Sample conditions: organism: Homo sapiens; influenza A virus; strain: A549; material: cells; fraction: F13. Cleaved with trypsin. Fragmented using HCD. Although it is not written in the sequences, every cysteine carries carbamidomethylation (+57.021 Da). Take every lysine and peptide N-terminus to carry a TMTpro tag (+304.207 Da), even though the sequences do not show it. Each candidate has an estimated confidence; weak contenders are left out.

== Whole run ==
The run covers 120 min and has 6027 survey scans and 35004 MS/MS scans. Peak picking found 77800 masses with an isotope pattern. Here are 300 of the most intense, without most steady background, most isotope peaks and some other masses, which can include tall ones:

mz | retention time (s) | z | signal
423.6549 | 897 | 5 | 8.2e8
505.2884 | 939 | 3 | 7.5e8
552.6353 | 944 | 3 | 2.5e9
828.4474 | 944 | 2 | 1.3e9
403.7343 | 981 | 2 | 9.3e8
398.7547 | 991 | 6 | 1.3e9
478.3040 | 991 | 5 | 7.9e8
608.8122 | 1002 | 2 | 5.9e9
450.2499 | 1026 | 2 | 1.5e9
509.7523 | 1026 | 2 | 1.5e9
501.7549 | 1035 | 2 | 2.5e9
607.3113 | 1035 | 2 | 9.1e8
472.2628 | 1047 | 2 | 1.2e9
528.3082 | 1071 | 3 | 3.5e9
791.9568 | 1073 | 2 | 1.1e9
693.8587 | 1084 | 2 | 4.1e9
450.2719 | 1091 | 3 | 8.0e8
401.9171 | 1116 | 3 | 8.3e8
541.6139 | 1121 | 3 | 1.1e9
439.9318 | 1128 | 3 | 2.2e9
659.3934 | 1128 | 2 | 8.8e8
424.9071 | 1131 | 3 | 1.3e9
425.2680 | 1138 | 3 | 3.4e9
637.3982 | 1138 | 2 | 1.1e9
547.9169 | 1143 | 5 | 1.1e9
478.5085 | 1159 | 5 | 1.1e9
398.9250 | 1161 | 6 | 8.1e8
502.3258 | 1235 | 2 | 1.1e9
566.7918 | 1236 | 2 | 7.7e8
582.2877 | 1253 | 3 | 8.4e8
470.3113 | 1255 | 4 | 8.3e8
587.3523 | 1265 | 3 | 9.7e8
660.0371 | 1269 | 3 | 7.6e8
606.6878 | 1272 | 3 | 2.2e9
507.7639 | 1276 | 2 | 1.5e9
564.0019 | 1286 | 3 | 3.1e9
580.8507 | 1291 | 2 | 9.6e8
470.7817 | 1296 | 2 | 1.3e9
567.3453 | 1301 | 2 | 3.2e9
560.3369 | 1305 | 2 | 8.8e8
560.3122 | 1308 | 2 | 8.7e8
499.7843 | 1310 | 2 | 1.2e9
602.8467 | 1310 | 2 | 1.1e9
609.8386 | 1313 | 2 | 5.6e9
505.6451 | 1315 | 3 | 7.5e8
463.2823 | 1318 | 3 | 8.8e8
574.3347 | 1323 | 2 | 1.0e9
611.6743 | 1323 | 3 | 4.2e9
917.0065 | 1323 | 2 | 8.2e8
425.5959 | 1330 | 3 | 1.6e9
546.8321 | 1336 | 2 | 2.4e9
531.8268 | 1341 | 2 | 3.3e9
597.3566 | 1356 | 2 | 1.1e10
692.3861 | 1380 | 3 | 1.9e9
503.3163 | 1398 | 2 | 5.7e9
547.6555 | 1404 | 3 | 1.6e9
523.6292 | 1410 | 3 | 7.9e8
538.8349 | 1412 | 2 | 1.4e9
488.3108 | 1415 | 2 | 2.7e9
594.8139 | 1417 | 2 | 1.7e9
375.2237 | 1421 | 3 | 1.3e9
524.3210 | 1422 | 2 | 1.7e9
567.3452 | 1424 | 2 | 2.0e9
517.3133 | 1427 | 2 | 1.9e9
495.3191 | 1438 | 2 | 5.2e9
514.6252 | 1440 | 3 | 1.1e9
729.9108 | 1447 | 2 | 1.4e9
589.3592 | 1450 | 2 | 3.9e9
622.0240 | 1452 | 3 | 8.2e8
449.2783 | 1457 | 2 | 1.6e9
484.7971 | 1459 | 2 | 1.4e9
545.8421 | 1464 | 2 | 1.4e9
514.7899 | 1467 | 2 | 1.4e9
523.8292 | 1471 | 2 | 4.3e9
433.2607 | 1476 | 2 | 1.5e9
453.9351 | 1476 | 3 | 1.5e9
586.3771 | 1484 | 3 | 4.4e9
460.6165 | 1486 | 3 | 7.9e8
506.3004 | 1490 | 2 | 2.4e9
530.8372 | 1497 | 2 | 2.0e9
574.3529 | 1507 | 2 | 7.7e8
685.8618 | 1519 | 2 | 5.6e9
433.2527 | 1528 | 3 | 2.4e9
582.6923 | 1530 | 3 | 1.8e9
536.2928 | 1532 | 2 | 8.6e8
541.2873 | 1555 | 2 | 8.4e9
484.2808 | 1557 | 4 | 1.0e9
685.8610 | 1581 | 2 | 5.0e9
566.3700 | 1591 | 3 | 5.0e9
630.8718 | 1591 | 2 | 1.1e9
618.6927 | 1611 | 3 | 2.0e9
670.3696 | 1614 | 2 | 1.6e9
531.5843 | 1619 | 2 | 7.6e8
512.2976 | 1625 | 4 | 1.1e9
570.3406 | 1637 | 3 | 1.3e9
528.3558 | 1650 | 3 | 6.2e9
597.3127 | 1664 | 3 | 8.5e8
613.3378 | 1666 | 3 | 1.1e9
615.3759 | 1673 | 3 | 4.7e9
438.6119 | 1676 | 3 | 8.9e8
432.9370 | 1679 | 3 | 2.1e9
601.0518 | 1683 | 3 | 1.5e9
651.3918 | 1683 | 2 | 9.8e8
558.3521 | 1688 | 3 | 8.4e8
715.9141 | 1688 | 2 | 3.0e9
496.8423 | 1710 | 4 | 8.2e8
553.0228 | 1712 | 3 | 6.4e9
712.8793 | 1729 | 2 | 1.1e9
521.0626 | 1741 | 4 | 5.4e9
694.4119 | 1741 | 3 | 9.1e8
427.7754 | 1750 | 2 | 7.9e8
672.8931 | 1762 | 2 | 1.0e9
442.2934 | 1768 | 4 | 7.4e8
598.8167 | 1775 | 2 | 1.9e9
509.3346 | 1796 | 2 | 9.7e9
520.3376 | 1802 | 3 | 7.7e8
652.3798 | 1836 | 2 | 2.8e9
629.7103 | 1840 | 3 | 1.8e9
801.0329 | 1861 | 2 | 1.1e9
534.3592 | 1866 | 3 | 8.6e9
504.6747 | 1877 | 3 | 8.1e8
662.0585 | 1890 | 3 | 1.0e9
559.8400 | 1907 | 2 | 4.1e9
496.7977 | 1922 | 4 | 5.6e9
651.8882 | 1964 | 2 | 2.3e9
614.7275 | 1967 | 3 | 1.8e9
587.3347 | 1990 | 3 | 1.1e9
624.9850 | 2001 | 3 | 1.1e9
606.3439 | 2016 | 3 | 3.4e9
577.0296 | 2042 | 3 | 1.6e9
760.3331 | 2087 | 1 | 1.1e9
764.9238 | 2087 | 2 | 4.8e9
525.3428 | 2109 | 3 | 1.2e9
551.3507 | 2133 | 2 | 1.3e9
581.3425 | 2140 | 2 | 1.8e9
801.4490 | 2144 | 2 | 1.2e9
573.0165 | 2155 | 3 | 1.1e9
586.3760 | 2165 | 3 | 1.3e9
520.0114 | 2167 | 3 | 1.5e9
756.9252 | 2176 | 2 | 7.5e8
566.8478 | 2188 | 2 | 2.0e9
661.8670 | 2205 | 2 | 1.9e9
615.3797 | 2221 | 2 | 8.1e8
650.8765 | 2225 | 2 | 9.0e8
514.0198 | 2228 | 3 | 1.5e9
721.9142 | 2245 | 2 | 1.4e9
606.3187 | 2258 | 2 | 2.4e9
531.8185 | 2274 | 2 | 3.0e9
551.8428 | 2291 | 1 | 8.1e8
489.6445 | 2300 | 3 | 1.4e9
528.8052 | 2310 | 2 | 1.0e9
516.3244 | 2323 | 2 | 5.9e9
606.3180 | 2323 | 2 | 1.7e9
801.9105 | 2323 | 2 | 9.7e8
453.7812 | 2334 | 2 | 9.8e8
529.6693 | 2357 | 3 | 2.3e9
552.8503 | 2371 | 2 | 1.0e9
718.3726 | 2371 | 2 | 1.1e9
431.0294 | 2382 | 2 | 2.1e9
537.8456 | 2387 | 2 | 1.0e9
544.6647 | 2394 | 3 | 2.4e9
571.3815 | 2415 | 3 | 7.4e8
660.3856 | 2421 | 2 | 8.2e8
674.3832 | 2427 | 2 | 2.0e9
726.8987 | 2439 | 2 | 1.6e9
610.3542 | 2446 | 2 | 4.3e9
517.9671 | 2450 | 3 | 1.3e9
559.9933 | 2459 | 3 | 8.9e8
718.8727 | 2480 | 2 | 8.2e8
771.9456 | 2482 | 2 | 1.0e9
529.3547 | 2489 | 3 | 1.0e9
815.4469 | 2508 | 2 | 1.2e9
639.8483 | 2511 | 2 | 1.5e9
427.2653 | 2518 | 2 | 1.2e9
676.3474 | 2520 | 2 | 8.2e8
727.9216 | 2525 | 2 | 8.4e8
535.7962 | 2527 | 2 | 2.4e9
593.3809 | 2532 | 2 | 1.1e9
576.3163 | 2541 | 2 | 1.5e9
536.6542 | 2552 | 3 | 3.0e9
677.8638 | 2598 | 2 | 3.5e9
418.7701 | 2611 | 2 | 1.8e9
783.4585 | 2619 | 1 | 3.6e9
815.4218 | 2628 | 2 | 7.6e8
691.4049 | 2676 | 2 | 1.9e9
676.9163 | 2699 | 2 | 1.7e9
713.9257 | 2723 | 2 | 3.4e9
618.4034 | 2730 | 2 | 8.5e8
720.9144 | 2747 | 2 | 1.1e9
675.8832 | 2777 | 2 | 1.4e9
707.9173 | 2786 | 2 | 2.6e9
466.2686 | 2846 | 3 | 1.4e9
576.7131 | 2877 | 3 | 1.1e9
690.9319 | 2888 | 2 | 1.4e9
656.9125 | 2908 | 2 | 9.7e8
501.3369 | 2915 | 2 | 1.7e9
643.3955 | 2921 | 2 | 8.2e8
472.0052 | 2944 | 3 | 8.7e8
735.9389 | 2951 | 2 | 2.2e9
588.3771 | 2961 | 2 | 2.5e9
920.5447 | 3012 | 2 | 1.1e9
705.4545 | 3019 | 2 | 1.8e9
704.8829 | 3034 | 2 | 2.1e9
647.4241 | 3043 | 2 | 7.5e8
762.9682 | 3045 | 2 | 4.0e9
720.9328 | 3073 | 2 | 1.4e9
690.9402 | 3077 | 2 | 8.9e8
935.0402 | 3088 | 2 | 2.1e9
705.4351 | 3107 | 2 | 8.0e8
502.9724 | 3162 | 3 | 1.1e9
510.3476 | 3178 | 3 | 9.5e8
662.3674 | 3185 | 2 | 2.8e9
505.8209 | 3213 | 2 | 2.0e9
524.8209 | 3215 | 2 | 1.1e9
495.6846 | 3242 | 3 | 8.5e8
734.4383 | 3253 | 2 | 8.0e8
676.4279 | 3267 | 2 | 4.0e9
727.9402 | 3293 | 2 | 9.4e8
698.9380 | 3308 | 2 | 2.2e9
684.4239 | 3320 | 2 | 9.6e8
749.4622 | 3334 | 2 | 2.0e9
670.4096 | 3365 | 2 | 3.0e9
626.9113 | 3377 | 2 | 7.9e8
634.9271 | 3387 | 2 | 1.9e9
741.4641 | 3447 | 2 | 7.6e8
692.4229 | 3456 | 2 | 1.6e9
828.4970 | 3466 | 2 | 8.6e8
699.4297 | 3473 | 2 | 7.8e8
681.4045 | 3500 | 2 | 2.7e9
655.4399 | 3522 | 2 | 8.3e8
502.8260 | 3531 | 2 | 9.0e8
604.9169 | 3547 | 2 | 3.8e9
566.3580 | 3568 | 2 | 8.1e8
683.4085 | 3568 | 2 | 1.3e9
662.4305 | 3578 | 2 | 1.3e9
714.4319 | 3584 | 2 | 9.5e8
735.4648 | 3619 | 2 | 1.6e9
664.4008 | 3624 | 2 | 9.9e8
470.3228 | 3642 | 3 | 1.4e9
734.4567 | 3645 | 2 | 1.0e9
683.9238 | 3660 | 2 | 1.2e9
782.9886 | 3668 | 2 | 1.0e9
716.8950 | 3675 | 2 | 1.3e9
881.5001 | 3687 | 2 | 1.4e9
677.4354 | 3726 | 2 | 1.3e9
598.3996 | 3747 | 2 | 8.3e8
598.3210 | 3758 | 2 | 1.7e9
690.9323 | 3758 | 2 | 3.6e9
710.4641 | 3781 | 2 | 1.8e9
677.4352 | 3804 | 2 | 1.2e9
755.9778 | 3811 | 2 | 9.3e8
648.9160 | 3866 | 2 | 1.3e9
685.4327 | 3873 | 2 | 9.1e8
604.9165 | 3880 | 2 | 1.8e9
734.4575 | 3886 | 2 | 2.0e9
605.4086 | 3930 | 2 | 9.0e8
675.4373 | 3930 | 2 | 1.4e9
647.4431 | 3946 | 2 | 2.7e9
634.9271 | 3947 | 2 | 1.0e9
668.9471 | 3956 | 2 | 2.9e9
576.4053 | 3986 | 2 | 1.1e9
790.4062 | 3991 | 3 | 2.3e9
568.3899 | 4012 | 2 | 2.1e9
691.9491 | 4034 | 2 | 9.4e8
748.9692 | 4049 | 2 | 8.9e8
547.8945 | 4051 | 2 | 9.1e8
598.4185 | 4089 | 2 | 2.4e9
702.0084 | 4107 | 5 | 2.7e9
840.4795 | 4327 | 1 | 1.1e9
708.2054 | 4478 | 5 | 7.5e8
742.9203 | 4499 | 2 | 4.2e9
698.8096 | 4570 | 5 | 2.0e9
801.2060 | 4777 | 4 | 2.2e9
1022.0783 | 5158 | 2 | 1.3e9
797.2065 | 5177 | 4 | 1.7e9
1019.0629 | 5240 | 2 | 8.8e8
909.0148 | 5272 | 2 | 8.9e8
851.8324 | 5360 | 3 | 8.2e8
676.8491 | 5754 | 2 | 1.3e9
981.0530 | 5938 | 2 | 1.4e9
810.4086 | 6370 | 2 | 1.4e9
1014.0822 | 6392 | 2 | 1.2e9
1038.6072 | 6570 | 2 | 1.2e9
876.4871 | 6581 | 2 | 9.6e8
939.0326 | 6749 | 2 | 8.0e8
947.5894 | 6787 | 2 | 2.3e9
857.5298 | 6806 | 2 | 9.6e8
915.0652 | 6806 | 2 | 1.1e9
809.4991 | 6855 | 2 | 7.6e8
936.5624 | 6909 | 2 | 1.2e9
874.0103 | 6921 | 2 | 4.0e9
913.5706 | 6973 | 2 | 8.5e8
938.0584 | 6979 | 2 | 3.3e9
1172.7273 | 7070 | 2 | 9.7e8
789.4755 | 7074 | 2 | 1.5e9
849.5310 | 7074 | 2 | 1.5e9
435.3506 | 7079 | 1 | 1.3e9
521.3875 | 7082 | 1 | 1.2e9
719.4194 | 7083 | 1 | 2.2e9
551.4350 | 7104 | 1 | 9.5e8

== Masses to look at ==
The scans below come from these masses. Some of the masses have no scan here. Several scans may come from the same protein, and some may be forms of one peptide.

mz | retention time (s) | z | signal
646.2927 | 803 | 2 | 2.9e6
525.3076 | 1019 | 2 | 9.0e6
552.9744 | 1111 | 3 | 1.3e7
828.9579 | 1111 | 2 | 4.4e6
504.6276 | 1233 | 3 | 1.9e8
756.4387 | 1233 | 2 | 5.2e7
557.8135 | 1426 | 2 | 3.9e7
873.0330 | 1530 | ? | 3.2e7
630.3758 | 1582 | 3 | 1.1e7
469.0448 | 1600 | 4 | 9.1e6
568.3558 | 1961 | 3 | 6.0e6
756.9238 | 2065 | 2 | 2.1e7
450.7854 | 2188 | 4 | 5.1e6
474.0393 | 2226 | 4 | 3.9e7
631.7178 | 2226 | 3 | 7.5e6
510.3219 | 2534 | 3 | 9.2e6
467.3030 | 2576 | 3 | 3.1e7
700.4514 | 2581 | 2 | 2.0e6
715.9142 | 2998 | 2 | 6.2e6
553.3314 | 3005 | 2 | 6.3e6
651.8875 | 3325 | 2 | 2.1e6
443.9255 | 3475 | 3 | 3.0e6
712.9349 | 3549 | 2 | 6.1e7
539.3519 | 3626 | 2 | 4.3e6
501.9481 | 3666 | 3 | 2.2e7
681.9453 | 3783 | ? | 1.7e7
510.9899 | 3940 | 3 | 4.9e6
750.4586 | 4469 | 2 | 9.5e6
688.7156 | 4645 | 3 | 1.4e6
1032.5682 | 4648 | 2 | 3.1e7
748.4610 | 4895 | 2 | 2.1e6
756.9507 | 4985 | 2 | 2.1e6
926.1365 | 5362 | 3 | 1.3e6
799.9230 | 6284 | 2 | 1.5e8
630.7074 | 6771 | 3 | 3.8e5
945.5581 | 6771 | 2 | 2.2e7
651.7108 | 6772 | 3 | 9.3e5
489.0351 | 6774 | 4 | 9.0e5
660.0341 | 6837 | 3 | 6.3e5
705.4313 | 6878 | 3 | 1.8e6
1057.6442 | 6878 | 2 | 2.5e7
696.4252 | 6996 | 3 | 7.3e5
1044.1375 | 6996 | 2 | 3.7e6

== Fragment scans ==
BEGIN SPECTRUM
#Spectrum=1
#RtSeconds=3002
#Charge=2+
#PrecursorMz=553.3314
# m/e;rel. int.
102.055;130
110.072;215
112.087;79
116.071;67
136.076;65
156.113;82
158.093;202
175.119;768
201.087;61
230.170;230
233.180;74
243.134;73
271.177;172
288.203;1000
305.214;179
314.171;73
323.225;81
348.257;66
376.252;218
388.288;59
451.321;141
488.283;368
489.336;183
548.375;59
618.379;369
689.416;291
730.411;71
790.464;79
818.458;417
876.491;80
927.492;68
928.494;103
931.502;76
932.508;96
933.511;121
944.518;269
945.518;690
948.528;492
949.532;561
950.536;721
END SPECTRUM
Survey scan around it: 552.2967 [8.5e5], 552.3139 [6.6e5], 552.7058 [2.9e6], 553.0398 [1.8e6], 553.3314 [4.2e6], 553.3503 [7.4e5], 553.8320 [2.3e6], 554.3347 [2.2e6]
Sequences that fit: {"ALEAELR": 0.60, "ALEAEIR": 0.35}
These differ only by I and L, which have the same mass.
Ions assigned, taking the likeliest candidate:
mz,ion
102.055,immonium E
112.087,immonium R-17
158.093,y1-17
175.119,y1
201.087,EA internal
243.134,LE internal
271.177,y2-17
288.203,y2
305.214,whole tag
314.171,LEA internal
348.257,a1
376.252,b1
488.283,y4
489.336,b2
618.379,b3
689.416,b4
730.411,y6
790.464,a5
818.458,b5

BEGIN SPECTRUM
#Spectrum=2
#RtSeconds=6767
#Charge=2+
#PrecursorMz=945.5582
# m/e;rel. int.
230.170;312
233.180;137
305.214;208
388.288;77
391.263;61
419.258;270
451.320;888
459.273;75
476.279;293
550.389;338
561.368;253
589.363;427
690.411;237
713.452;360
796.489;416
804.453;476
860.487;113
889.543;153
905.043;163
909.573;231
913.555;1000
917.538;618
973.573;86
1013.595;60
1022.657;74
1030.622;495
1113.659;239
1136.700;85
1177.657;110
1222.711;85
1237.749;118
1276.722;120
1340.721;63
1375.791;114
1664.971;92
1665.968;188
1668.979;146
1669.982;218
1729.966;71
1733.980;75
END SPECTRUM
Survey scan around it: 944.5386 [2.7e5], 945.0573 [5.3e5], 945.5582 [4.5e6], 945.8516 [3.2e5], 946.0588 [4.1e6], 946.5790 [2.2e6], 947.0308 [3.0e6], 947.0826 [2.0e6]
Sequences that fit: {"NGITNLLM[Oxidation]YVK": 0.99}
Ions assigned:
mz,ion
305.214,whole tag
391.263,a1
419.258,b1
451.320,y1
476.279,b2
550.389,y2
561.368,a3
589.363,b3
690.411,b4
713.452,y3
796.489,y4-64
804.453,b5
860.487,y4
889.543,a6
909.573,y5-64
913.555,precursor-64^2
917.538,b6
973.573,y5
1013.595,b7-17
1022.657,y6-64
1030.622,b7
1113.659,b8-64
1136.700,y7-64
1177.657,b8
1237.749,y8-64
1276.722,b9-64
1340.721,b9
1375.791,b10-64

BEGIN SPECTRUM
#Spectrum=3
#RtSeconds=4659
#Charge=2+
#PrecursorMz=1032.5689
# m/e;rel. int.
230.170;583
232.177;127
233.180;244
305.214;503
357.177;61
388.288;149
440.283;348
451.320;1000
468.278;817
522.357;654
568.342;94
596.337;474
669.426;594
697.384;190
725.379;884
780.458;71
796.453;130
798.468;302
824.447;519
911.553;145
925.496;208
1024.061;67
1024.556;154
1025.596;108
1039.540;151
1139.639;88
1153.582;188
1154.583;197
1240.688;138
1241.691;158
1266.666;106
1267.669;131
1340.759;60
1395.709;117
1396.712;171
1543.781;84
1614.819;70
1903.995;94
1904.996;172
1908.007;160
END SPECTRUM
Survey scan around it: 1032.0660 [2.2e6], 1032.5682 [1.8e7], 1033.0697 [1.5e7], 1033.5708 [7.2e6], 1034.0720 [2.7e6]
Sequences that fit: {"YQEVTNNLEFAK": 0.99}
Ions assigned:
mz,ion
305.214,whole tag
357.177,QEV internal
440.283,a1
451.320,y1
468.278,b1
522.357,y2
568.342,a2
596.337,b2
669.426,y3
697.384,a3
725.379,b3
780.458,y4-18
796.453,a4
798.468,y4
824.447,b4
911.553,y5
925.496,b5
1024.061,precursor-17^2
1024.556,precursor-17^2 isotope
1025.596,y6
1039.540,b6
1139.639,y7
1153.582,b7
1154.583,b7 isotope
1240.688,y8
1241.691,y8 isotope
1266.666,b8
1267.669,b8 isotope
1395.709,b9
1396.712,b9 isotope

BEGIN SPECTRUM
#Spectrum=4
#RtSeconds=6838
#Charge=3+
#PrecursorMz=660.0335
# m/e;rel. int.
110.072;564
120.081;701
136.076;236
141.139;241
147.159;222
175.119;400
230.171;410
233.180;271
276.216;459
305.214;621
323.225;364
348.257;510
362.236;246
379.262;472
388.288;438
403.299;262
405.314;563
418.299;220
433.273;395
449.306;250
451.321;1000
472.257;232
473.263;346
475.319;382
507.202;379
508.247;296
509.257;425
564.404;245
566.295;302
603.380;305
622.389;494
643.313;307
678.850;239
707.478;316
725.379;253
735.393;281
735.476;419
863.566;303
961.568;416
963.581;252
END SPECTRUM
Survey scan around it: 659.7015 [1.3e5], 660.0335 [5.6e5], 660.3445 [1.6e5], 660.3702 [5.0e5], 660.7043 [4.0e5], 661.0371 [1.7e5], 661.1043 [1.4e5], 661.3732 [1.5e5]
Sequences that fit: no confident match

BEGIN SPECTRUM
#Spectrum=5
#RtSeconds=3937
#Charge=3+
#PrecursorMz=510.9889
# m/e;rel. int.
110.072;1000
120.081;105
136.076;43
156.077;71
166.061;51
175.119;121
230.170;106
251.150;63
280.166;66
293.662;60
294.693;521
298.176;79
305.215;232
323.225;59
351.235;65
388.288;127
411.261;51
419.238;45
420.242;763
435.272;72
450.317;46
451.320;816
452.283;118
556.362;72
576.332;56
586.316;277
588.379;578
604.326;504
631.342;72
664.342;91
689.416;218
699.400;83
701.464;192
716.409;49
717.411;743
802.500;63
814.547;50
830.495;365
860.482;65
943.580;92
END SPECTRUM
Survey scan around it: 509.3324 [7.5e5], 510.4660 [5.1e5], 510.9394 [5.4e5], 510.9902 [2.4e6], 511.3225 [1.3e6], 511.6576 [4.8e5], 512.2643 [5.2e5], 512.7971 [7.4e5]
Sequences that fit: {"DPSLLLHK": 0.99}
Ions assigned:
mz,ion
110.072,immonium H
251.150,LH internal
280.166,PSL-18 internal
294.693,y2^2
298.176,PSL internal
305.215,whole tag
351.235,y3^2
411.261,PSLL internal
420.242,b1
451.320,y1
556.362,y7^2
576.332,a3
586.316,b3-18
588.379,y2
604.326,b3
689.416,a4
699.400,b4-18
701.464,y3
717.411,b4
802.500,a5
814.547,y4
830.495,b5
943.580,b6

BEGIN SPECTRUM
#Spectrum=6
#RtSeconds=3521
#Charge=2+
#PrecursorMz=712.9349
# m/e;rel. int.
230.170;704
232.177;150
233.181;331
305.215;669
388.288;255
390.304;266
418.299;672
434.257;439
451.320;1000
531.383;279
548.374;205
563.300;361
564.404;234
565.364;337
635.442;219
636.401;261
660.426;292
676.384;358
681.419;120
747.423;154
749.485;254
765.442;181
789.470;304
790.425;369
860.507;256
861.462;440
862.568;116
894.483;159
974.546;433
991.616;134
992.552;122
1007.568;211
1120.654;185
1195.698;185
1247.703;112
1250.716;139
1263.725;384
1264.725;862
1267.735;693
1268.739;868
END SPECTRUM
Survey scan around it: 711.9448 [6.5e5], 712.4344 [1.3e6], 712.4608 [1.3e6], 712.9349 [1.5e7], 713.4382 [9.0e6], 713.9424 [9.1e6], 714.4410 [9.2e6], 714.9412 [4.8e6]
Sequences that fit: {"LLEEANK": 0.65, "EELIANK": 0.30}
The fragments do not clearly separate these candidates.
Ions assigned, taking the likeliest candidate:
mz,ion
305.215,whole tag
390.304,a1
418.299,b1
451.320,y1
531.383,b2
565.364,y2
636.401,y3
660.426,b3
765.442,y4
789.470,b4
860.507,b5
894.483,y5
974.546,b6
1007.568,y6

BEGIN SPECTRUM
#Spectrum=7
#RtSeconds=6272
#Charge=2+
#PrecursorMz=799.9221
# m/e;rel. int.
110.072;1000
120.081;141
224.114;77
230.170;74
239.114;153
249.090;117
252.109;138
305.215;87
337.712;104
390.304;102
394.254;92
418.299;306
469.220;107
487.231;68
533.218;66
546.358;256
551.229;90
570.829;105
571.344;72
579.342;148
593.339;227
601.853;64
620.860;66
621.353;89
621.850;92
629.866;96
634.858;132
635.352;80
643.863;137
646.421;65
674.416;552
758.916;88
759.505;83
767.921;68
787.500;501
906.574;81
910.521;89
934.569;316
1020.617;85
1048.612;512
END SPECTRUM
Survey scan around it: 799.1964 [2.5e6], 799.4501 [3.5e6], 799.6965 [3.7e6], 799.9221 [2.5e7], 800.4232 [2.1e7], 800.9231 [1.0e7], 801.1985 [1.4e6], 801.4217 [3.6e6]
Sequences that fit: no reliable match

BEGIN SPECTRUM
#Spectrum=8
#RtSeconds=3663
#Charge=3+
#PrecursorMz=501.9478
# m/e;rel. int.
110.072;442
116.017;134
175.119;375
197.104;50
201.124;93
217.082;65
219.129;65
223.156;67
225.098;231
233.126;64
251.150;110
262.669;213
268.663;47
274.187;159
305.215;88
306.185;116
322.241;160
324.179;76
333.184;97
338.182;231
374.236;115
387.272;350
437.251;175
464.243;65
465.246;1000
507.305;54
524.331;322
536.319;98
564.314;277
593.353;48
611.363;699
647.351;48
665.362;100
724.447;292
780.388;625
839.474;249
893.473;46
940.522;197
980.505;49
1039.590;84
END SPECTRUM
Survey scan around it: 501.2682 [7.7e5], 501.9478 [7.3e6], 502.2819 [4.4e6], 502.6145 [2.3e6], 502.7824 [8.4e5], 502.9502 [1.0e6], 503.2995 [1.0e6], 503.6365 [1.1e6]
Sequences that fit: {"CVTDISHLVR": 0.99}
Ions assigned:
mz,ion
110.072,immonium H
175.119,y1
197.104,SH-28 internal
201.124,VT internal
217.082,TD internal
223.156,HL-28 internal
225.098,SH internal
251.150,HL internal
262.669,y4^2
274.187,y2
305.215,whole tag
306.185,y5^2
338.182,ISH internal
387.272,y3
437.251,a1
465.246,b1
507.305,y4-17
524.331,y4
536.319,a2
564.314,b2
593.353,y5-18
611.363,y5
647.351,b3-18
665.362,b3
724.447,y6
780.388,b4
839.474,y7
893.473,b5
940.522,y8
980.505,b6
1039.590,y9

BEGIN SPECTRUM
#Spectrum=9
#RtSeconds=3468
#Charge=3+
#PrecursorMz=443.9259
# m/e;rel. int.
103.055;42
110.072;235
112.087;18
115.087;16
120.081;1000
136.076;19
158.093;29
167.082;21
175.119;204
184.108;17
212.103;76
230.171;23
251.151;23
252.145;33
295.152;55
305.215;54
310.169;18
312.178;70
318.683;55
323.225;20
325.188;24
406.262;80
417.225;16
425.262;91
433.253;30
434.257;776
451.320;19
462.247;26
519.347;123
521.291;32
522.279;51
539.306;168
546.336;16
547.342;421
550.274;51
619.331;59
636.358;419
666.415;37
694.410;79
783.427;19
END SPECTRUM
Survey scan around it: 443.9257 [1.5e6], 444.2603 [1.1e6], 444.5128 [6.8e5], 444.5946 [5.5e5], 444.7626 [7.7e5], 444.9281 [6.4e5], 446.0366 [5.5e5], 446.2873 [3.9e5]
Sequences that fit: {"EIFPNLHR": 0.99}
Ions assigned:
mz,ion
110.072,immonium H
112.087,immonium R-17
120.081,immonium F
158.093,y1-17
175.119,y1
184.108,PN-28 internal
212.103,PN internal
251.151,LH internal
295.152,y2-17
305.215,whole tag
310.169,y5-17^2
312.178,y2
318.683,y5^2
325.188,PNL internal
406.262,a1
425.262,y3
434.257,b1
462.247,PNLH internal
519.347,a2
522.279,y4-17
539.306,y4
547.342,b2
619.331,y5-17
636.358,y5
666.415,a3
694.410,b3
783.427,y6

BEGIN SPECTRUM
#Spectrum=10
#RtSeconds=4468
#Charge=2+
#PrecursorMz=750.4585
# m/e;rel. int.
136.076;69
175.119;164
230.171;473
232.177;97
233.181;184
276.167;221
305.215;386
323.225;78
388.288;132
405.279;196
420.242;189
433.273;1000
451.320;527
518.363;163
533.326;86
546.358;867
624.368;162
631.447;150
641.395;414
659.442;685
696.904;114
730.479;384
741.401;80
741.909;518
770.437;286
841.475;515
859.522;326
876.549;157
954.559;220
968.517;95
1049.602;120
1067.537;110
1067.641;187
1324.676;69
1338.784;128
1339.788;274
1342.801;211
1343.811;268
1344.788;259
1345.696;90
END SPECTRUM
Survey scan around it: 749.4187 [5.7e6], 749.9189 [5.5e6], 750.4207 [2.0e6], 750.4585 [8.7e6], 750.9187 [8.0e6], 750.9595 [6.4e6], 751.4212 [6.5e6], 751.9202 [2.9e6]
Sequences that fit: {"QLIAEW[Trp->Kynurenin]K": 0.90}
Ions assigned:
mz,ion
305.215,whole tag
405.279,a1
433.273,b1
451.320,y1
518.363,a2
546.358,b2
624.368,y2-17
631.447,a3
641.395,y2
659.442,b3
730.479,b4
770.437,y3
841.475,y4
859.522,b5
954.559,y5
1049.602,b6
1067.641,y6

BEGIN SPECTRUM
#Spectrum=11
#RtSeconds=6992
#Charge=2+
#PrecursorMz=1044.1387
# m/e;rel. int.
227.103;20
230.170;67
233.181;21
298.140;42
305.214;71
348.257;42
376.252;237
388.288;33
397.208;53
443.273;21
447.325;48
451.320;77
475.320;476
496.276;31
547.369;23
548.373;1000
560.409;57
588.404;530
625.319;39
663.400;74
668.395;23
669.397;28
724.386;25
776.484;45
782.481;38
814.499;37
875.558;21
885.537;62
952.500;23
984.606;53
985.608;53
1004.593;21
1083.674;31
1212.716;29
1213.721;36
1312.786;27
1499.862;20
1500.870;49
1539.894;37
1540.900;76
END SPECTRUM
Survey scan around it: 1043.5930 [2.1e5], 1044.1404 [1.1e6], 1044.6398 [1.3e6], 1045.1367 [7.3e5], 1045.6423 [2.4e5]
Sequences that fit: {"AVIPEAVVEVLDPK": 0.99}
Ions assigned:
mz,ion
227.103,PE internal
298.140,PEA internal
305.214,whole tag
348.257,a1
376.252,b1
397.208,PEAV internal
447.325,a2
451.320,y1
475.320,b2
496.276,PEAVV internal
548.373,y2
560.409,a3
588.404,b3
625.319,PEAVVE internal
663.400,y3
776.484,y4
814.499,b5
875.558,y5
885.537,b6
984.606,b7
985.608,b7 isotope
1004.593,y6
1083.674,b8
1212.716,b9
1213.721,b9 isotope
1499.862,y11
1539.894,b12

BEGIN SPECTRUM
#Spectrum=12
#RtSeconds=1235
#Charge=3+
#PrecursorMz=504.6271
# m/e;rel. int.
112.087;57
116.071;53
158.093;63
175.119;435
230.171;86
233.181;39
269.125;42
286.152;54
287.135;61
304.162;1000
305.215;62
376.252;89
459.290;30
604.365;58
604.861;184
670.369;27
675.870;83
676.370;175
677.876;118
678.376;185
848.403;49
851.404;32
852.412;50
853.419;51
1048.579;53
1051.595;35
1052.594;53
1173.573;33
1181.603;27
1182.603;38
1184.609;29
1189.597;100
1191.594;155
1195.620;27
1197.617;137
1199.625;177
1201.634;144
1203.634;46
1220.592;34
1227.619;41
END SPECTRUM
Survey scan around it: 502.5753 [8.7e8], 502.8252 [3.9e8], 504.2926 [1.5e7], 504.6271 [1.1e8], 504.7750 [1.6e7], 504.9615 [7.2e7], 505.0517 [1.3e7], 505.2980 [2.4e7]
Sequences that fit: {"AEVGKDER": 0.99}
Ions assigned:
mz,ion
112.087,immonium R-17
158.093,y1-17
175.119,y1
286.152,y2-18
287.135,y2-17
304.162,y2
305.215,whole tag
376.252,b1
604.365,b3
604.861,b6^2

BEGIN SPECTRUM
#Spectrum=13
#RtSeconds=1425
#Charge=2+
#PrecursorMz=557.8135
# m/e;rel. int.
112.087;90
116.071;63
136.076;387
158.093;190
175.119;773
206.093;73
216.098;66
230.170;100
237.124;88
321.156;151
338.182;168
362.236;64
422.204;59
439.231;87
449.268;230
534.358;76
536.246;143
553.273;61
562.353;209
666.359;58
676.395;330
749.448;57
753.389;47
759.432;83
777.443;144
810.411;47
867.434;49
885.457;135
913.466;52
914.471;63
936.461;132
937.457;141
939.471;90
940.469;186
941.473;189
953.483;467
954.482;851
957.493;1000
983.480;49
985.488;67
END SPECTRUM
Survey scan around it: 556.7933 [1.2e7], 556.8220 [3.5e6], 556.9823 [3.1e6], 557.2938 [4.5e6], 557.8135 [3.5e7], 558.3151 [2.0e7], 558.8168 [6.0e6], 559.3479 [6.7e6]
Sequences that fit: {"GSLNTYR": 0.99}
Ions assigned:
mz,ion
112.087,immonium R-17
136.076,immonium Y
158.093,y1-17
175.119,y1
216.098,NT internal
321.156,y2-17
338.182,y2
362.236,b1
422.204,y3-17
439.231,y3
449.268,b2
534.358,a3
536.246,y4-17
553.273,y4
562.353,b3
666.359,y5
676.395,b4
749.448,a5
753.389,y6
759.432,b5-18
777.443,b5

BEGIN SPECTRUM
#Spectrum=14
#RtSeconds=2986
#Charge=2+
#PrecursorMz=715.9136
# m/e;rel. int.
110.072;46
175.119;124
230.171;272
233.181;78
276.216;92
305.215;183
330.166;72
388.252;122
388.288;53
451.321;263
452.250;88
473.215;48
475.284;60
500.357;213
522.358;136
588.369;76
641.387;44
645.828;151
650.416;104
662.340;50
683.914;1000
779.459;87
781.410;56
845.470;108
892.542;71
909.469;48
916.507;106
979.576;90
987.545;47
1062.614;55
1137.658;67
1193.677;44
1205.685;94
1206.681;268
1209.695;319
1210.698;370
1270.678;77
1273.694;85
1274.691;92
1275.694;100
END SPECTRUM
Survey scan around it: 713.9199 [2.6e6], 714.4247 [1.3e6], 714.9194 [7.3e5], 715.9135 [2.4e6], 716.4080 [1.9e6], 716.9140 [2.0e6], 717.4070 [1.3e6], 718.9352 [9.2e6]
Sequences that fit: {"M[Oxidation]SLEQAK": 0.99}
Ions assigned:
mz,ion
305.215,whole tag
451.321,y1
452.250,b1
475.284,b2-64
522.358,y2
588.369,b3-64
650.416,y3
683.914,precursor-64^2
779.459,y4
781.410,b4
845.470,b5-64
892.542,y5
909.469,b5
916.507,b6-64
979.576,y6

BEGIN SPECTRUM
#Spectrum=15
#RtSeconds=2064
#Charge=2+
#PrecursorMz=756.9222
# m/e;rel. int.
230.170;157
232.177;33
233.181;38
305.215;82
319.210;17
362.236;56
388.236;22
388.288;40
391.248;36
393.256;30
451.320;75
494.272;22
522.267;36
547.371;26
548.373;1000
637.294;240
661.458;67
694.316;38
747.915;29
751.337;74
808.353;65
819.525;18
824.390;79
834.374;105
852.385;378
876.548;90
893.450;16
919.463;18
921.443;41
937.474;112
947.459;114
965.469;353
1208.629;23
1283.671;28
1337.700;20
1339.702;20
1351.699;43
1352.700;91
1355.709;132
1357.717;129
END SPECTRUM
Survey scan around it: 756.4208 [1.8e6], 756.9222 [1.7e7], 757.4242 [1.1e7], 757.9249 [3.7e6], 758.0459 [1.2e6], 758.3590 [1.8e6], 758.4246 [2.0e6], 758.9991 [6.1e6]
Sequences that fit: {"GCDGGTIPK": 0.99}
Ions assigned:
mz,ion
305.215,whole tag
362.236,b1
451.320,y1
494.272,a2
522.267,b2
548.373,y2
637.294,b3
661.458,y3
694.316,b4
747.915,precursor-18^2
751.337,b5
819.525,y5
824.390,a6
834.374,b6-18
852.385,b6
876.548,y6
937.474,a7
947.459,b7-18
965.469,b7

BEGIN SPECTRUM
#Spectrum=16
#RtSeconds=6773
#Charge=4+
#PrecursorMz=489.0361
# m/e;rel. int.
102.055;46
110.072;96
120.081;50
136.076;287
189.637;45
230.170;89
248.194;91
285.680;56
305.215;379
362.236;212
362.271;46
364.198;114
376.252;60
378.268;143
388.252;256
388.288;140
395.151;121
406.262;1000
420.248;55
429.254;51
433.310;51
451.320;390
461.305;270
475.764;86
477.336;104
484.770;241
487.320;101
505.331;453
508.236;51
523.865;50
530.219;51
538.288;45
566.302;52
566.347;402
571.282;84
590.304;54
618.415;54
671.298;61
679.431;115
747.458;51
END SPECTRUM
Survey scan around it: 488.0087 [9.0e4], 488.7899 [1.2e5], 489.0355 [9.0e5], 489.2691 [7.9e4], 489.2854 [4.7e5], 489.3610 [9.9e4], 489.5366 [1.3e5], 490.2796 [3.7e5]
Sequences that fit: {"TVLELQYVLDK with an aluminium ion in place of three protons (+23.958 Da); the site is not settled": 0.90}
Ions assigned:
mz,ion
102.055,immonium E
136.076,immonium Y
305.215,whole tag
378.268,a1
406.262,b1
433.310,y1-18
451.320,y1
477.336,a2
487.320,b2-18
505.331,b2
538.288,y6-18^2
590.304,y2
618.415,b3
747.458,b4

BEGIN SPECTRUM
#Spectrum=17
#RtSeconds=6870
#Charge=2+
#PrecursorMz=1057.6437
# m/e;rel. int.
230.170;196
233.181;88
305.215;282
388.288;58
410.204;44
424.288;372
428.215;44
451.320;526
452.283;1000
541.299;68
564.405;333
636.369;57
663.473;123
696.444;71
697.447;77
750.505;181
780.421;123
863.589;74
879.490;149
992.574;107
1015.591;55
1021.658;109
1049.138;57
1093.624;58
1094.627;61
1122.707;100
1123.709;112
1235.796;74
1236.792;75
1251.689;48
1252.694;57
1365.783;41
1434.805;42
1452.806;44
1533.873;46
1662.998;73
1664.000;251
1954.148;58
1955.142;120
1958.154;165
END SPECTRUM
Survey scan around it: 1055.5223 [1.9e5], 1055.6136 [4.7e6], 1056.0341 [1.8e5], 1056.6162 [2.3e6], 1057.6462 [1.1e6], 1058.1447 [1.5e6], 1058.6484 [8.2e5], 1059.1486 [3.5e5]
Sequences that fit: {"FPSGSVLTGTLSVLK": 0.99}
Ions assigned:
mz,ion
305.215,whole tag
424.288,a1
428.215,PSGSV internal
451.320,y1
452.283,b1
541.299,PSGSVL internal
564.405,y2
636.369,b3
663.473,y3
750.505,y4
780.421,b5
863.589,y5
879.490,b6
992.574,b7
1021.658,y7
1093.624,b8
1094.627,b8 isotope
1122.707,y8
1123.709,y8 isotope
1235.796,y9
1236.792,y9 isotope
1251.689,b10
1252.694,b10 isotope
1662.998,y14

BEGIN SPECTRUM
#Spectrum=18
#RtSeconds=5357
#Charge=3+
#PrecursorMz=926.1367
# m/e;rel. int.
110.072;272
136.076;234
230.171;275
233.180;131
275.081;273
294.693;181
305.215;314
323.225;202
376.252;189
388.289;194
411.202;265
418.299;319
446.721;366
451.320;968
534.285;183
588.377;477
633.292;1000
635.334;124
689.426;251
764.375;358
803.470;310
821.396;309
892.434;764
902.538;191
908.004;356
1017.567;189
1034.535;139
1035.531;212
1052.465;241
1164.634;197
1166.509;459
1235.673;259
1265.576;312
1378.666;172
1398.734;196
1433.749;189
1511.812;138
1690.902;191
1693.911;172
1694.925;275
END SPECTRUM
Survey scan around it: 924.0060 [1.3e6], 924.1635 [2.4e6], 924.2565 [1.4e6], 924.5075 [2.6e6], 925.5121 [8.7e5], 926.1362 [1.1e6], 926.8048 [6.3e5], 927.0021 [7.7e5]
Sequences that fit: {"NDTEGACNVLYAFDVNTHK": 0.99}
Ions assigned:
mz,ion
110.072,immonium H
136.076,immonium Y
275.081,CN internal
294.693,y2^2
305.215,whole tag
451.320,y1
534.285,b2
588.377,y2
635.334,b3
689.426,y3
764.375,b4
803.470,y4
821.396,b5
892.434,b6
902.538,y5
1017.567,y6
1052.465,b7
1164.634,y7
1166.509,b8
1235.673,y8
1265.576,b9
1378.666,b10
1398.734,y9
1511.812,y10

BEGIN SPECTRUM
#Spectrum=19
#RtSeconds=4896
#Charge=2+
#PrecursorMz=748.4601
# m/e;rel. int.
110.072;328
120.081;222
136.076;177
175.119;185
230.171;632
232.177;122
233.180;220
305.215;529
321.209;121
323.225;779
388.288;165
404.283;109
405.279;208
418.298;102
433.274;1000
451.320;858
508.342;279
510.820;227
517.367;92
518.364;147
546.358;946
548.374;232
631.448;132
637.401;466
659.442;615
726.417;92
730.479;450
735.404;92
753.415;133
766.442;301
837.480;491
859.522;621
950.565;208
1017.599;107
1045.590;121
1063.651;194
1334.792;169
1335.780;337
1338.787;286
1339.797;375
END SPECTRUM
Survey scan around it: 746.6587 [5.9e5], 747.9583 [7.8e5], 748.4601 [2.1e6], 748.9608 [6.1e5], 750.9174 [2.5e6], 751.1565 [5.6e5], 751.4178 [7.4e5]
Compared with scan 10, the neutral mass is about 4.00 Da lighter. The peaks in common include scan 10's b1, b2, b3, b4, b5 and y1. Moved by the same mass: scan 10's y2 to 637.401, y3 to 766.442, y4 to 837.480, y5 to 950.565, y6 to 1063.651.
Sequences that fit: {"QLIAEWK": 0.99}
Ions assigned:
mz,ion
305.215,whole tag
405.279,a1
433.274,b1
451.320,y1
518.364,a2
546.358,b2
631.448,a3
637.401,y2
659.442,b3
730.479,b4
766.442,y3
837.480,y4
859.522,b5
950.565,y5
1063.651,y6

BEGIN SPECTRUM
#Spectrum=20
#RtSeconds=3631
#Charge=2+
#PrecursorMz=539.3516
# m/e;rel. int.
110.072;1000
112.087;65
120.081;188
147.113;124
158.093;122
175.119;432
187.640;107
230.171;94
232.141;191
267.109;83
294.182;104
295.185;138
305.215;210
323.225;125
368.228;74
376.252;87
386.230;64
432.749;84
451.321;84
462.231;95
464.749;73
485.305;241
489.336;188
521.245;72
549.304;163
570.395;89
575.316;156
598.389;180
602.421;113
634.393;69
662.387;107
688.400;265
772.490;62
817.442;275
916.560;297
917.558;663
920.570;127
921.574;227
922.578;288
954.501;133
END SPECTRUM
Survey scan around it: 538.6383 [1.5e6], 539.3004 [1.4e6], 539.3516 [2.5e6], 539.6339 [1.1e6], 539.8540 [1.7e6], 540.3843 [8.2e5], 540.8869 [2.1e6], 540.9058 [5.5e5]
Sequences that fit: {"ALITSIR": 0.95}
Ions assigned:
mz,ion
112.087,immonium R-17
158.093,y1-17
175.119,y1
295.185,y5^2
305.215,whole tag
376.252,b1
489.336,b2
602.421,b3
772.490,b5-18

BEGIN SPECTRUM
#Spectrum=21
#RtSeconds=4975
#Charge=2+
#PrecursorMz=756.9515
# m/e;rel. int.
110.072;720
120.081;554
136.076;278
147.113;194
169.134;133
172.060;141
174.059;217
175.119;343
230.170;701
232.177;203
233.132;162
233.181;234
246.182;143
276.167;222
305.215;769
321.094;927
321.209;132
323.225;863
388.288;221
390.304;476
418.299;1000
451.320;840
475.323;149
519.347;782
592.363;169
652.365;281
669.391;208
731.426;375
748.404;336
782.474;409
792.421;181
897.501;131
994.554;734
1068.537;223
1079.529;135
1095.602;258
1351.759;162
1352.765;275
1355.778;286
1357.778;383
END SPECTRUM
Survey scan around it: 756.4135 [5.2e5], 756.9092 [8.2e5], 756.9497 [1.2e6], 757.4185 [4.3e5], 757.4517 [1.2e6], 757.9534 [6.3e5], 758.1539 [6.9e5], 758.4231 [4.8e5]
Sequences that fit: {"TLPDLW[Dioxidation]K": 0.65, "TLDPLW[Dioxidation]K": 0.05}
The peaks leave doubt about the order of one residue pair.
Ions assigned, taking the likeliest candidate:
mz,ion
305.215,whole tag
451.320,y1
519.347,b2
652.365,y2-17
669.391,y2
731.426,b4
782.474,y3
897.501,y4
994.554,y5

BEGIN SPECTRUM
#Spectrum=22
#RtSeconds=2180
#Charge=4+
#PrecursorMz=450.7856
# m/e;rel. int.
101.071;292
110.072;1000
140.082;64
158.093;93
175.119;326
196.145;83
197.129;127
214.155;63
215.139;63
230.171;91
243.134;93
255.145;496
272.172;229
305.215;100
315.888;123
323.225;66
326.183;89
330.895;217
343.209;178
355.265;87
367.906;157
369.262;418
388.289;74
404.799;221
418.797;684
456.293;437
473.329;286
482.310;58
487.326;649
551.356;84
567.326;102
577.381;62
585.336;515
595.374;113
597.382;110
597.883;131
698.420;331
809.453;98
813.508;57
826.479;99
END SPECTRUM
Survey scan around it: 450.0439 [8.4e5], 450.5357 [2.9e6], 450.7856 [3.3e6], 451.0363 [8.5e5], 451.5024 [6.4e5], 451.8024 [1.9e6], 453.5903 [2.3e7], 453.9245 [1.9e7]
Sequences that fit: {"KVHQIELAPR isolated at M+1": 0.99}
Ions assigned:
mz,ion
101.071,immonium Q
110.072,immonium H
158.093,y1-17
175.119,y1
215.139,IE-28 internal
243.134,IE internal
255.145,y2-17
272.172,y2
305.215,whole tag
326.183,y3-17
343.209,y3
367.906,b4^3
369.262,b1^2
418.797,b2^2
456.293,y4
487.326,b3^2
551.356,b4^2
567.326,y5-18
585.336,y5
698.420,y6
809.453,y7-17
826.479,y7

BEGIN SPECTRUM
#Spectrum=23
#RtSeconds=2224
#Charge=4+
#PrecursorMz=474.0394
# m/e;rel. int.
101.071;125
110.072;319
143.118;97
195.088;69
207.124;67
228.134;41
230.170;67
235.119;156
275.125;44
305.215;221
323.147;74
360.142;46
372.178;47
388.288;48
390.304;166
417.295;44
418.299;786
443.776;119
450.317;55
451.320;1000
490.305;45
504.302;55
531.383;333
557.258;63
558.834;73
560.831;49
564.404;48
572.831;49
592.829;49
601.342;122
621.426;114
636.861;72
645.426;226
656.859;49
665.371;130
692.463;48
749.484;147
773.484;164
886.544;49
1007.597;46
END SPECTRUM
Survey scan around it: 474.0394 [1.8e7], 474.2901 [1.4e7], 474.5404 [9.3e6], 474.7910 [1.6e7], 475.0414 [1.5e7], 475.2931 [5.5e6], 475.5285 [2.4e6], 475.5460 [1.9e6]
Sequences that fit: {"LLNQPHHGAGIK": 0.99}
Ions assigned:
mz,ion
101.071,immonium Q
110.072,immonium H
195.088,HG internal
207.124,PH-28 internal
228.134,LN internal
235.119,PH internal
275.125,HH internal
305.215,whole tag
323.147,HGAG internal
372.178,PHH internal
390.304,a1
418.299,b1
443.776,y6^2
451.320,y1
504.302,b6^2
531.383,b2
557.258,PHHGAG internal
560.831,y8^2
564.404,y2
572.831,b7^2
592.829,b8-17^2
601.342,b8^2
621.426,y3
636.861,b9^2
645.426,b3
656.859,b10-17^2
665.371,b10^2
692.463,y4
749.484,y5
773.484,b4
886.544,y6
1007.597,b6

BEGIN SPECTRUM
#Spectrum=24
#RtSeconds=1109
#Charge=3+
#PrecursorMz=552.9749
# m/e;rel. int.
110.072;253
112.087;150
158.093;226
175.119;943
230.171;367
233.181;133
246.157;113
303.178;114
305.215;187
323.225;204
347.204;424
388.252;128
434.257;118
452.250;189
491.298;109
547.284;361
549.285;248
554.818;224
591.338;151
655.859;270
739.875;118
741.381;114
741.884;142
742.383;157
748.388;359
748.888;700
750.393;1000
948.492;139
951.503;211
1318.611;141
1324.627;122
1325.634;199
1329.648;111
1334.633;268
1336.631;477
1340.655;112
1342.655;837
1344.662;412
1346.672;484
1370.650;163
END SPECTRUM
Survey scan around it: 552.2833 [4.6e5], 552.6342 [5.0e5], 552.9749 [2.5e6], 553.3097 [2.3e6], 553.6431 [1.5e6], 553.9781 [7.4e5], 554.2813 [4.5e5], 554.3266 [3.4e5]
Sequences that fit: {"EDKEAETAR": 0.99}
Ions assigned:
mz,ion
112.087,immonium R-17
158.093,y1-17
175.119,y1
246.157,y2
305.215,whole tag
347.204,y3
434.257,b1
491.298,b3^2
547.284,y5
549.285,b2
554.818,y7^2
591.338,b5^2
655.859,b6^2

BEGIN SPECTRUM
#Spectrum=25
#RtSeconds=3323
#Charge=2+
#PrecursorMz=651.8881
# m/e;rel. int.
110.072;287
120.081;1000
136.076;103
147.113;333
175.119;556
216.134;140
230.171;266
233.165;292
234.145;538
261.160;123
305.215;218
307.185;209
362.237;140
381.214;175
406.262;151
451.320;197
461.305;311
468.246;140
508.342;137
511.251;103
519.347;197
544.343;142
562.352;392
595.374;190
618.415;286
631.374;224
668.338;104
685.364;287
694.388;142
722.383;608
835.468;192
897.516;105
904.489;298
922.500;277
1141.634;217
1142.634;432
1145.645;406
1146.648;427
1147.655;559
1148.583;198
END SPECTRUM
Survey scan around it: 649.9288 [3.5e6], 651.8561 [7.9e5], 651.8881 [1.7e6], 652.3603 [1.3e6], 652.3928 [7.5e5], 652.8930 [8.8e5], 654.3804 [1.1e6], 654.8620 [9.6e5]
Sequences that fit: {"TIVPGGLADR": 0.60}
Ions assigned:
mz,ion
175.119,y1
305.215,whole tag
406.262,b1
519.347,b2
618.415,b3
668.338,y7-17
685.364,y7
897.516,y9

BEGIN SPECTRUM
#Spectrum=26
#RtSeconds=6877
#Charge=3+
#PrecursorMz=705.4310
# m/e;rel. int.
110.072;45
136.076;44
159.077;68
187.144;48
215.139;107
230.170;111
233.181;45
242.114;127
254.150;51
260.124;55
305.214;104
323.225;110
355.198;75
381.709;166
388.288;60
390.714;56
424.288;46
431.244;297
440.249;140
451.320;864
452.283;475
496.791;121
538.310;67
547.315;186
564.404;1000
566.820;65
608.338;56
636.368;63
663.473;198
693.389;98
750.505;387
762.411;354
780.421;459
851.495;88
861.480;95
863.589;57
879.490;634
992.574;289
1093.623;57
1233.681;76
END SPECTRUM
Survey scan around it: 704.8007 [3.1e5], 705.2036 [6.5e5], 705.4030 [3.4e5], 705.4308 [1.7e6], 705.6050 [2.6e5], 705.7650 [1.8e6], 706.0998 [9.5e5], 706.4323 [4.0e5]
The same neutral mass as scan 17, at another charge and at about the same time. The peaks in common include that scan's b6, b7, b8, y1, y2, y3, y4 and y5.
Sequences that fit: {"FPSGSVLTGTLSVLK": 0.99}
Ions assigned:
mz,ion
159.077,TG internal
187.144,LT-28 internal
215.139,LT internal
242.114,PSG internal
260.124,TGT internal
305.214,whole tag
424.288,a1
451.320,y1
452.283,b1
564.404,y2
636.368,b3
663.473,y3
693.389,b4
750.505,y4
762.411,b5-18
780.421,b5
851.495,a6
861.480,b6-18
863.589,y5
879.490,b6
992.574,b7
1093.623,b8
1233.681,b10-18

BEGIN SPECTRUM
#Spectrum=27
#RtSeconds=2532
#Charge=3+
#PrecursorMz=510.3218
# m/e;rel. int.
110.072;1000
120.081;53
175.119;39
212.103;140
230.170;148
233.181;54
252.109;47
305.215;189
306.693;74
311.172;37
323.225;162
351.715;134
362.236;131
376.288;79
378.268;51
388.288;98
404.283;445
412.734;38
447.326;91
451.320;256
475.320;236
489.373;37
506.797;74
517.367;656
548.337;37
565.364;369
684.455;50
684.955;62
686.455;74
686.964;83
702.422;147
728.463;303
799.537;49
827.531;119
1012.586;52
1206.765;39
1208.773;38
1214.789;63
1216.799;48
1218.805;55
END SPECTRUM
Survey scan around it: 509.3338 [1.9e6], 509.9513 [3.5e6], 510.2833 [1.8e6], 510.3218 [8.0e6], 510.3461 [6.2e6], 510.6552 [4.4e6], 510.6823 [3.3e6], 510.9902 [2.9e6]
Sequences that fit: {"VIPNVHNK": 0.99}
Ions assigned:
mz,ion
110.072,immonium H
212.103,PN internal
252.109,HN internal
305.215,whole tag
311.172,PNV internal
351.715,y3^2
376.288,a1
404.283,b1
451.320,y1
489.373,a2
506.797,y6^2
517.367,b2
548.337,y2-17
565.364,y2
702.422,y3
728.463,b4
799.537,a5
827.531,b5
1012.586,y6

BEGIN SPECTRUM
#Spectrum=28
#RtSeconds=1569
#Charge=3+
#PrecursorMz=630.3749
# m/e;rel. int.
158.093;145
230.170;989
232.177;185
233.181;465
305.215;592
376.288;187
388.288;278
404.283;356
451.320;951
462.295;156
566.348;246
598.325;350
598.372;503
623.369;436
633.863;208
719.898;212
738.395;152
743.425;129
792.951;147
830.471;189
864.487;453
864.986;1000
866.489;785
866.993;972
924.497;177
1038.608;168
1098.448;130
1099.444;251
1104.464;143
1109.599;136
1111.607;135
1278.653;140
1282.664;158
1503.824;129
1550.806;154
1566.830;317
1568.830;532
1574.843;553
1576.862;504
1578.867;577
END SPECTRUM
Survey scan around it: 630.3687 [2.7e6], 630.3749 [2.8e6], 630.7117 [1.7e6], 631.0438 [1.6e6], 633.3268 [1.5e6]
Sequences that fit: {"VKETQEDK": 0.98}
Ions assigned:
mz,ion
305.215,whole tag
376.288,a1
404.283,b1
451.320,y1
566.348,y2
743.425,y7^2
924.497,y5

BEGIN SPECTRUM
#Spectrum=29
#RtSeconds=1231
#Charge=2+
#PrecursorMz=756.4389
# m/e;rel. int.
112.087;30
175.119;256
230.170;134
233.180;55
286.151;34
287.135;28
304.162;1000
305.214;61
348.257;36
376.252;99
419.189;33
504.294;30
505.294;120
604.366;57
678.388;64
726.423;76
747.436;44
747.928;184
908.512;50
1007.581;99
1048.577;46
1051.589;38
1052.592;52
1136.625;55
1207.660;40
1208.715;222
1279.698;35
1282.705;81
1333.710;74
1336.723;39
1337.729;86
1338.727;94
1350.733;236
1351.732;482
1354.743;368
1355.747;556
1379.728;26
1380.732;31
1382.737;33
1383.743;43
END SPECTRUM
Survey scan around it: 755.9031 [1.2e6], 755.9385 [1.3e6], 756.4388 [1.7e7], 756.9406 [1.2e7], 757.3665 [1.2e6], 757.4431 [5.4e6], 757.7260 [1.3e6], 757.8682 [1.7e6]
The same neutral mass as scan 12, at another charge and at about the same time. Shared peaks include that scan's b1, b3, y1 and y2.
Sequences that fit: {"AEVGKDER": 0.99}
Ions assigned:
mz,ion
112.087,immonium R-17
175.119,y1
286.151,y2-18
287.135,y2-17
304.162,y2
305.214,whole tag
348.257,a1
376.252,b1
419.189,y3
504.294,y6^2
505.294,b2
604.366,b3
747.436,precursor-18^2
747.928,precursor-17^2
908.512,y5
1007.581,y6
1136.625,y7
1208.715,b6

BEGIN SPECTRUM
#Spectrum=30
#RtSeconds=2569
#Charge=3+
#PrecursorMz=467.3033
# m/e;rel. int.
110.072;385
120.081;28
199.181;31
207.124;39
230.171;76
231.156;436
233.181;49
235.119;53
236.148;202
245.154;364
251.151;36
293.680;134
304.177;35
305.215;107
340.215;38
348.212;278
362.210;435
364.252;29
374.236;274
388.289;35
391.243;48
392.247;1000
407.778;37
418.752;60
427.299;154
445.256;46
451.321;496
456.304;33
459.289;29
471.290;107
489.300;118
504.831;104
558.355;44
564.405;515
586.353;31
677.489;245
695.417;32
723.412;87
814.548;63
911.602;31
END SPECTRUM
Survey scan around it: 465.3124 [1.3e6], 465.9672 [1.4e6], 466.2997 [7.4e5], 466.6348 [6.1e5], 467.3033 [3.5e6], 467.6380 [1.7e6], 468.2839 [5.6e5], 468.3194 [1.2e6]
Sequences that fit: {"SPPHLIK": 0.99}
Ions assigned:
mz,ion
110.072,immonium H
207.124,PH-28 internal
235.119,PH internal
251.151,HL internal
305.215,whole tag
362.210,b4^2
364.252,a1
392.247,b1
407.778,y4^2
418.752,b5^2
445.256,PPHL internal
451.321,y1
456.304,y5^2
471.290,b2-18
489.300,b2
504.831,y6^2
558.355,a3
564.405,y2
586.353,b3
677.489,y3
695.417,a4
723.412,b4
814.548,y4
911.602,y5

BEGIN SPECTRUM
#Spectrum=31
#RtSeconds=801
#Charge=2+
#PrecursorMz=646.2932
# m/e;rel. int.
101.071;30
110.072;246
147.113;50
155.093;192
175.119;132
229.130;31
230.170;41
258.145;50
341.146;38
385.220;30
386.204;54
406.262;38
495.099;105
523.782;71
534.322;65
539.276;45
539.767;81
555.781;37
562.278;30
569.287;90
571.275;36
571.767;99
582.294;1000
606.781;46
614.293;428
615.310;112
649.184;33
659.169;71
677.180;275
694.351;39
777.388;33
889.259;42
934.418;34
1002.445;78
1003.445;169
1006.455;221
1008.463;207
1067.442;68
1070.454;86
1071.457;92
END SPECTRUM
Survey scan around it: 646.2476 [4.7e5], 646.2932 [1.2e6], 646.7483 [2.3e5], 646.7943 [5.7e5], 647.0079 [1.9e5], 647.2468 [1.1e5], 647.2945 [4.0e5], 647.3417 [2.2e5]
Sequences that fit: {"TQCM[Oxidation]M[Oxidation]ER": 0.90}
Ions assigned:
mz,ion
101.071,immonium Q
175.119,y1
406.262,b1
534.322,b2
614.293,precursor-64^2
694.351,b3
777.388,b4-64

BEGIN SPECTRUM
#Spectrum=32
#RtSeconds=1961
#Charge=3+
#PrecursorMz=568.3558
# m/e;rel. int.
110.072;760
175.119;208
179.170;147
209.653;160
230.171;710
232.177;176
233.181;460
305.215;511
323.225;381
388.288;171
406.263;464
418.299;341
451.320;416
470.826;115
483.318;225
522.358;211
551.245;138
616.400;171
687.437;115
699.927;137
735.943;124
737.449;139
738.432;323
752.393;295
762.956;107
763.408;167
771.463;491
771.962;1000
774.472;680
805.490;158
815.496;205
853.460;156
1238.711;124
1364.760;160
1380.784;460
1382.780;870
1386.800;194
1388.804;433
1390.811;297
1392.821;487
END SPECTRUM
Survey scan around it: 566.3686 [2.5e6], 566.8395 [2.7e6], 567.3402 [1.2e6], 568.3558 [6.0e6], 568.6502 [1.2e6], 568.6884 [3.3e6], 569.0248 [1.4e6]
Sequences that fit: {"LKDSEAK": 0.90}
Ions assigned:
mz,ion
305.215,whole tag
418.299,b1
451.320,y1
483.318,b3^2
522.358,y2
738.432,y4
853.460,y5

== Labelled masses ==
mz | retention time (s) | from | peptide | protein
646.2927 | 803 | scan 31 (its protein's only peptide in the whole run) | TQCM[Oxidation]M[Oxidation]ER | URB2 (rests on one peptide)
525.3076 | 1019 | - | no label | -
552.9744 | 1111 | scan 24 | EDKEAETAR | TBCE
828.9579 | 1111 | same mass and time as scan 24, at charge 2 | EDKEAETAR | TBCE
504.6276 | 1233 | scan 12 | AEVGKDER | EPB41L2
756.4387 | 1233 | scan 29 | AEVGKDER | EPB41L2
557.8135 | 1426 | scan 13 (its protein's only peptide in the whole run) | GSLNTYR | GTF2A2 (rests on one peptide)
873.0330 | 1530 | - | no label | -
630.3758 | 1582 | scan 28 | VKETQEDK | EPB41L2
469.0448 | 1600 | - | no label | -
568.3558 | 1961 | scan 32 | LKDSEAK | CDC42BPB
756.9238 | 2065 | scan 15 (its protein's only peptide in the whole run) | GCDGGTIPK | RTF2 (rests on one peptide)
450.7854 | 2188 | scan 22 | KVHQIELAPR isolated at M+1 | CDC42BPB
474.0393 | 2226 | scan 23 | LLNQPHHGAGIK | COG1
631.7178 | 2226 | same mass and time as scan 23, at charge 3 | LLNQPHHGAGIK | COG1
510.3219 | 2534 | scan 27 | VIPNVHNK | PATJ
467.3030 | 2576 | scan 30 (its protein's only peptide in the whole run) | SPPHLIK | GALNT2 (or a close relative) (rests on one peptide)
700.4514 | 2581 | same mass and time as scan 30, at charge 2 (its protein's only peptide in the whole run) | SPPHLIK | GALNT2 (or a close relative) (rests on one peptide)
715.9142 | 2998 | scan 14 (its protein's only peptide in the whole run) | M[Oxidation]SLEQAK | RNMT (rests on one peptide)
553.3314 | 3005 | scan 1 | ALEAELR (I or L uncertain) | CDC42BPB (or a close relative)
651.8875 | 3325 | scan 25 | TIVPGGLADR (uncertain) | PATJ, if the peptide is right
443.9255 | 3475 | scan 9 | EIFPNLHR | MFHAS1
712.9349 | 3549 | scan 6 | LLEEANK (uncertain) | TRIP11, if the peptide is right
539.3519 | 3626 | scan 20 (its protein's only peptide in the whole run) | ALITSIR | B4GALNT1 (rests on one peptide)
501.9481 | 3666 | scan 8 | CVTDISHLVR | NASP
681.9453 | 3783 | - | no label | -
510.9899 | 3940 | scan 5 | DPSLLLHK | MFHAS1
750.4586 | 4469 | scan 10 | QLIAEW[Trp->Kynurenin]K | TRIP11
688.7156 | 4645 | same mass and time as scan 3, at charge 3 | YQEVTNNLEFAK | CAPRIN1
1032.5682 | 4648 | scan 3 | YQEVTNNLEFAK | CAPRIN1
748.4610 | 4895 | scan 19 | QLIAEWK | TRIP11
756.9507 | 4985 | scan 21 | TLPDLW[Dioxidation]K (uncertain) | -
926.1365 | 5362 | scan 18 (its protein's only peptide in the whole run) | NDTEGACNVLYAFDVNTHK | KLHDC3 (rests on one peptide)
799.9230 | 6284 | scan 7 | no label | -
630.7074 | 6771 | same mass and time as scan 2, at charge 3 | NGITNLLM[Oxidation]YVK | COG1
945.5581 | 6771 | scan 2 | NGITNLLM[Oxidation]YVK | COG1
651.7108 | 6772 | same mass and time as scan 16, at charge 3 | TVLELQYVLDK, carrying an aluminium ion in place of three protons (+23.958 Da) at an undetermined site | CAPRIN1
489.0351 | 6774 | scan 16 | TVLELQYVLDK + an aluminium ion in place of three protons (+23.958 Da) (site open) | CAPRIN1
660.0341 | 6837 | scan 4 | no label | -
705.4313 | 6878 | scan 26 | FPSGSVLTGTLSVLK | TBCE
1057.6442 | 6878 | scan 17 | FPSGSVLTGTLSVLK | TBCE
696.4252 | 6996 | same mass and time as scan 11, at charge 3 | AVIPEAVVEVLDPK | PRMT3
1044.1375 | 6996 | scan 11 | AVIPEAVVEVLDPK | PRMT3

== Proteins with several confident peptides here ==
- Scans 1, 22 and 32: 3 peptides of Serine/threonine-protein kinase MRCK beta (CDC42BPB, Q9Y5S2). These scans cover residues 882-888, 911-917 and 1280-1289 of its 1711 residues. 1 of the peptides could also come from a close relative.
- Scans 2 and 23: 2 peptides of Conserved oligomeric Golgi complex subunit 1 (COG1, Q8WTW3). These scans cover residues 241-252 and 364-374 of its 980 residues.
- Scans 3 and 16: 2 peptides of Caprin-1 (CAPRIN1, Q14444). These scans cover residues 99-110 and 148-158 of its 709 residues.
- Scans 5 and 9: 2 peptides of Malignant fibrous histiocytoma-amplified sequence 1 (MFHAS1, Q9Y4C4). These scans cover residues 650-657 and 744-751 of its 1052 residues.
- Scans 12, 28 and 29: 2 peptides of Band 4.1-like protein 2 (EPB41L2, O43491). These scans cover residues 177-184 and 696-703 of its 1005 residues.
- Scans 17, 24 and 26: 2 peptides of Tubulin-specific chaperone E (TBCE, Q15813). These scans cover residues 193-207 and 347-355 of its 527 residues.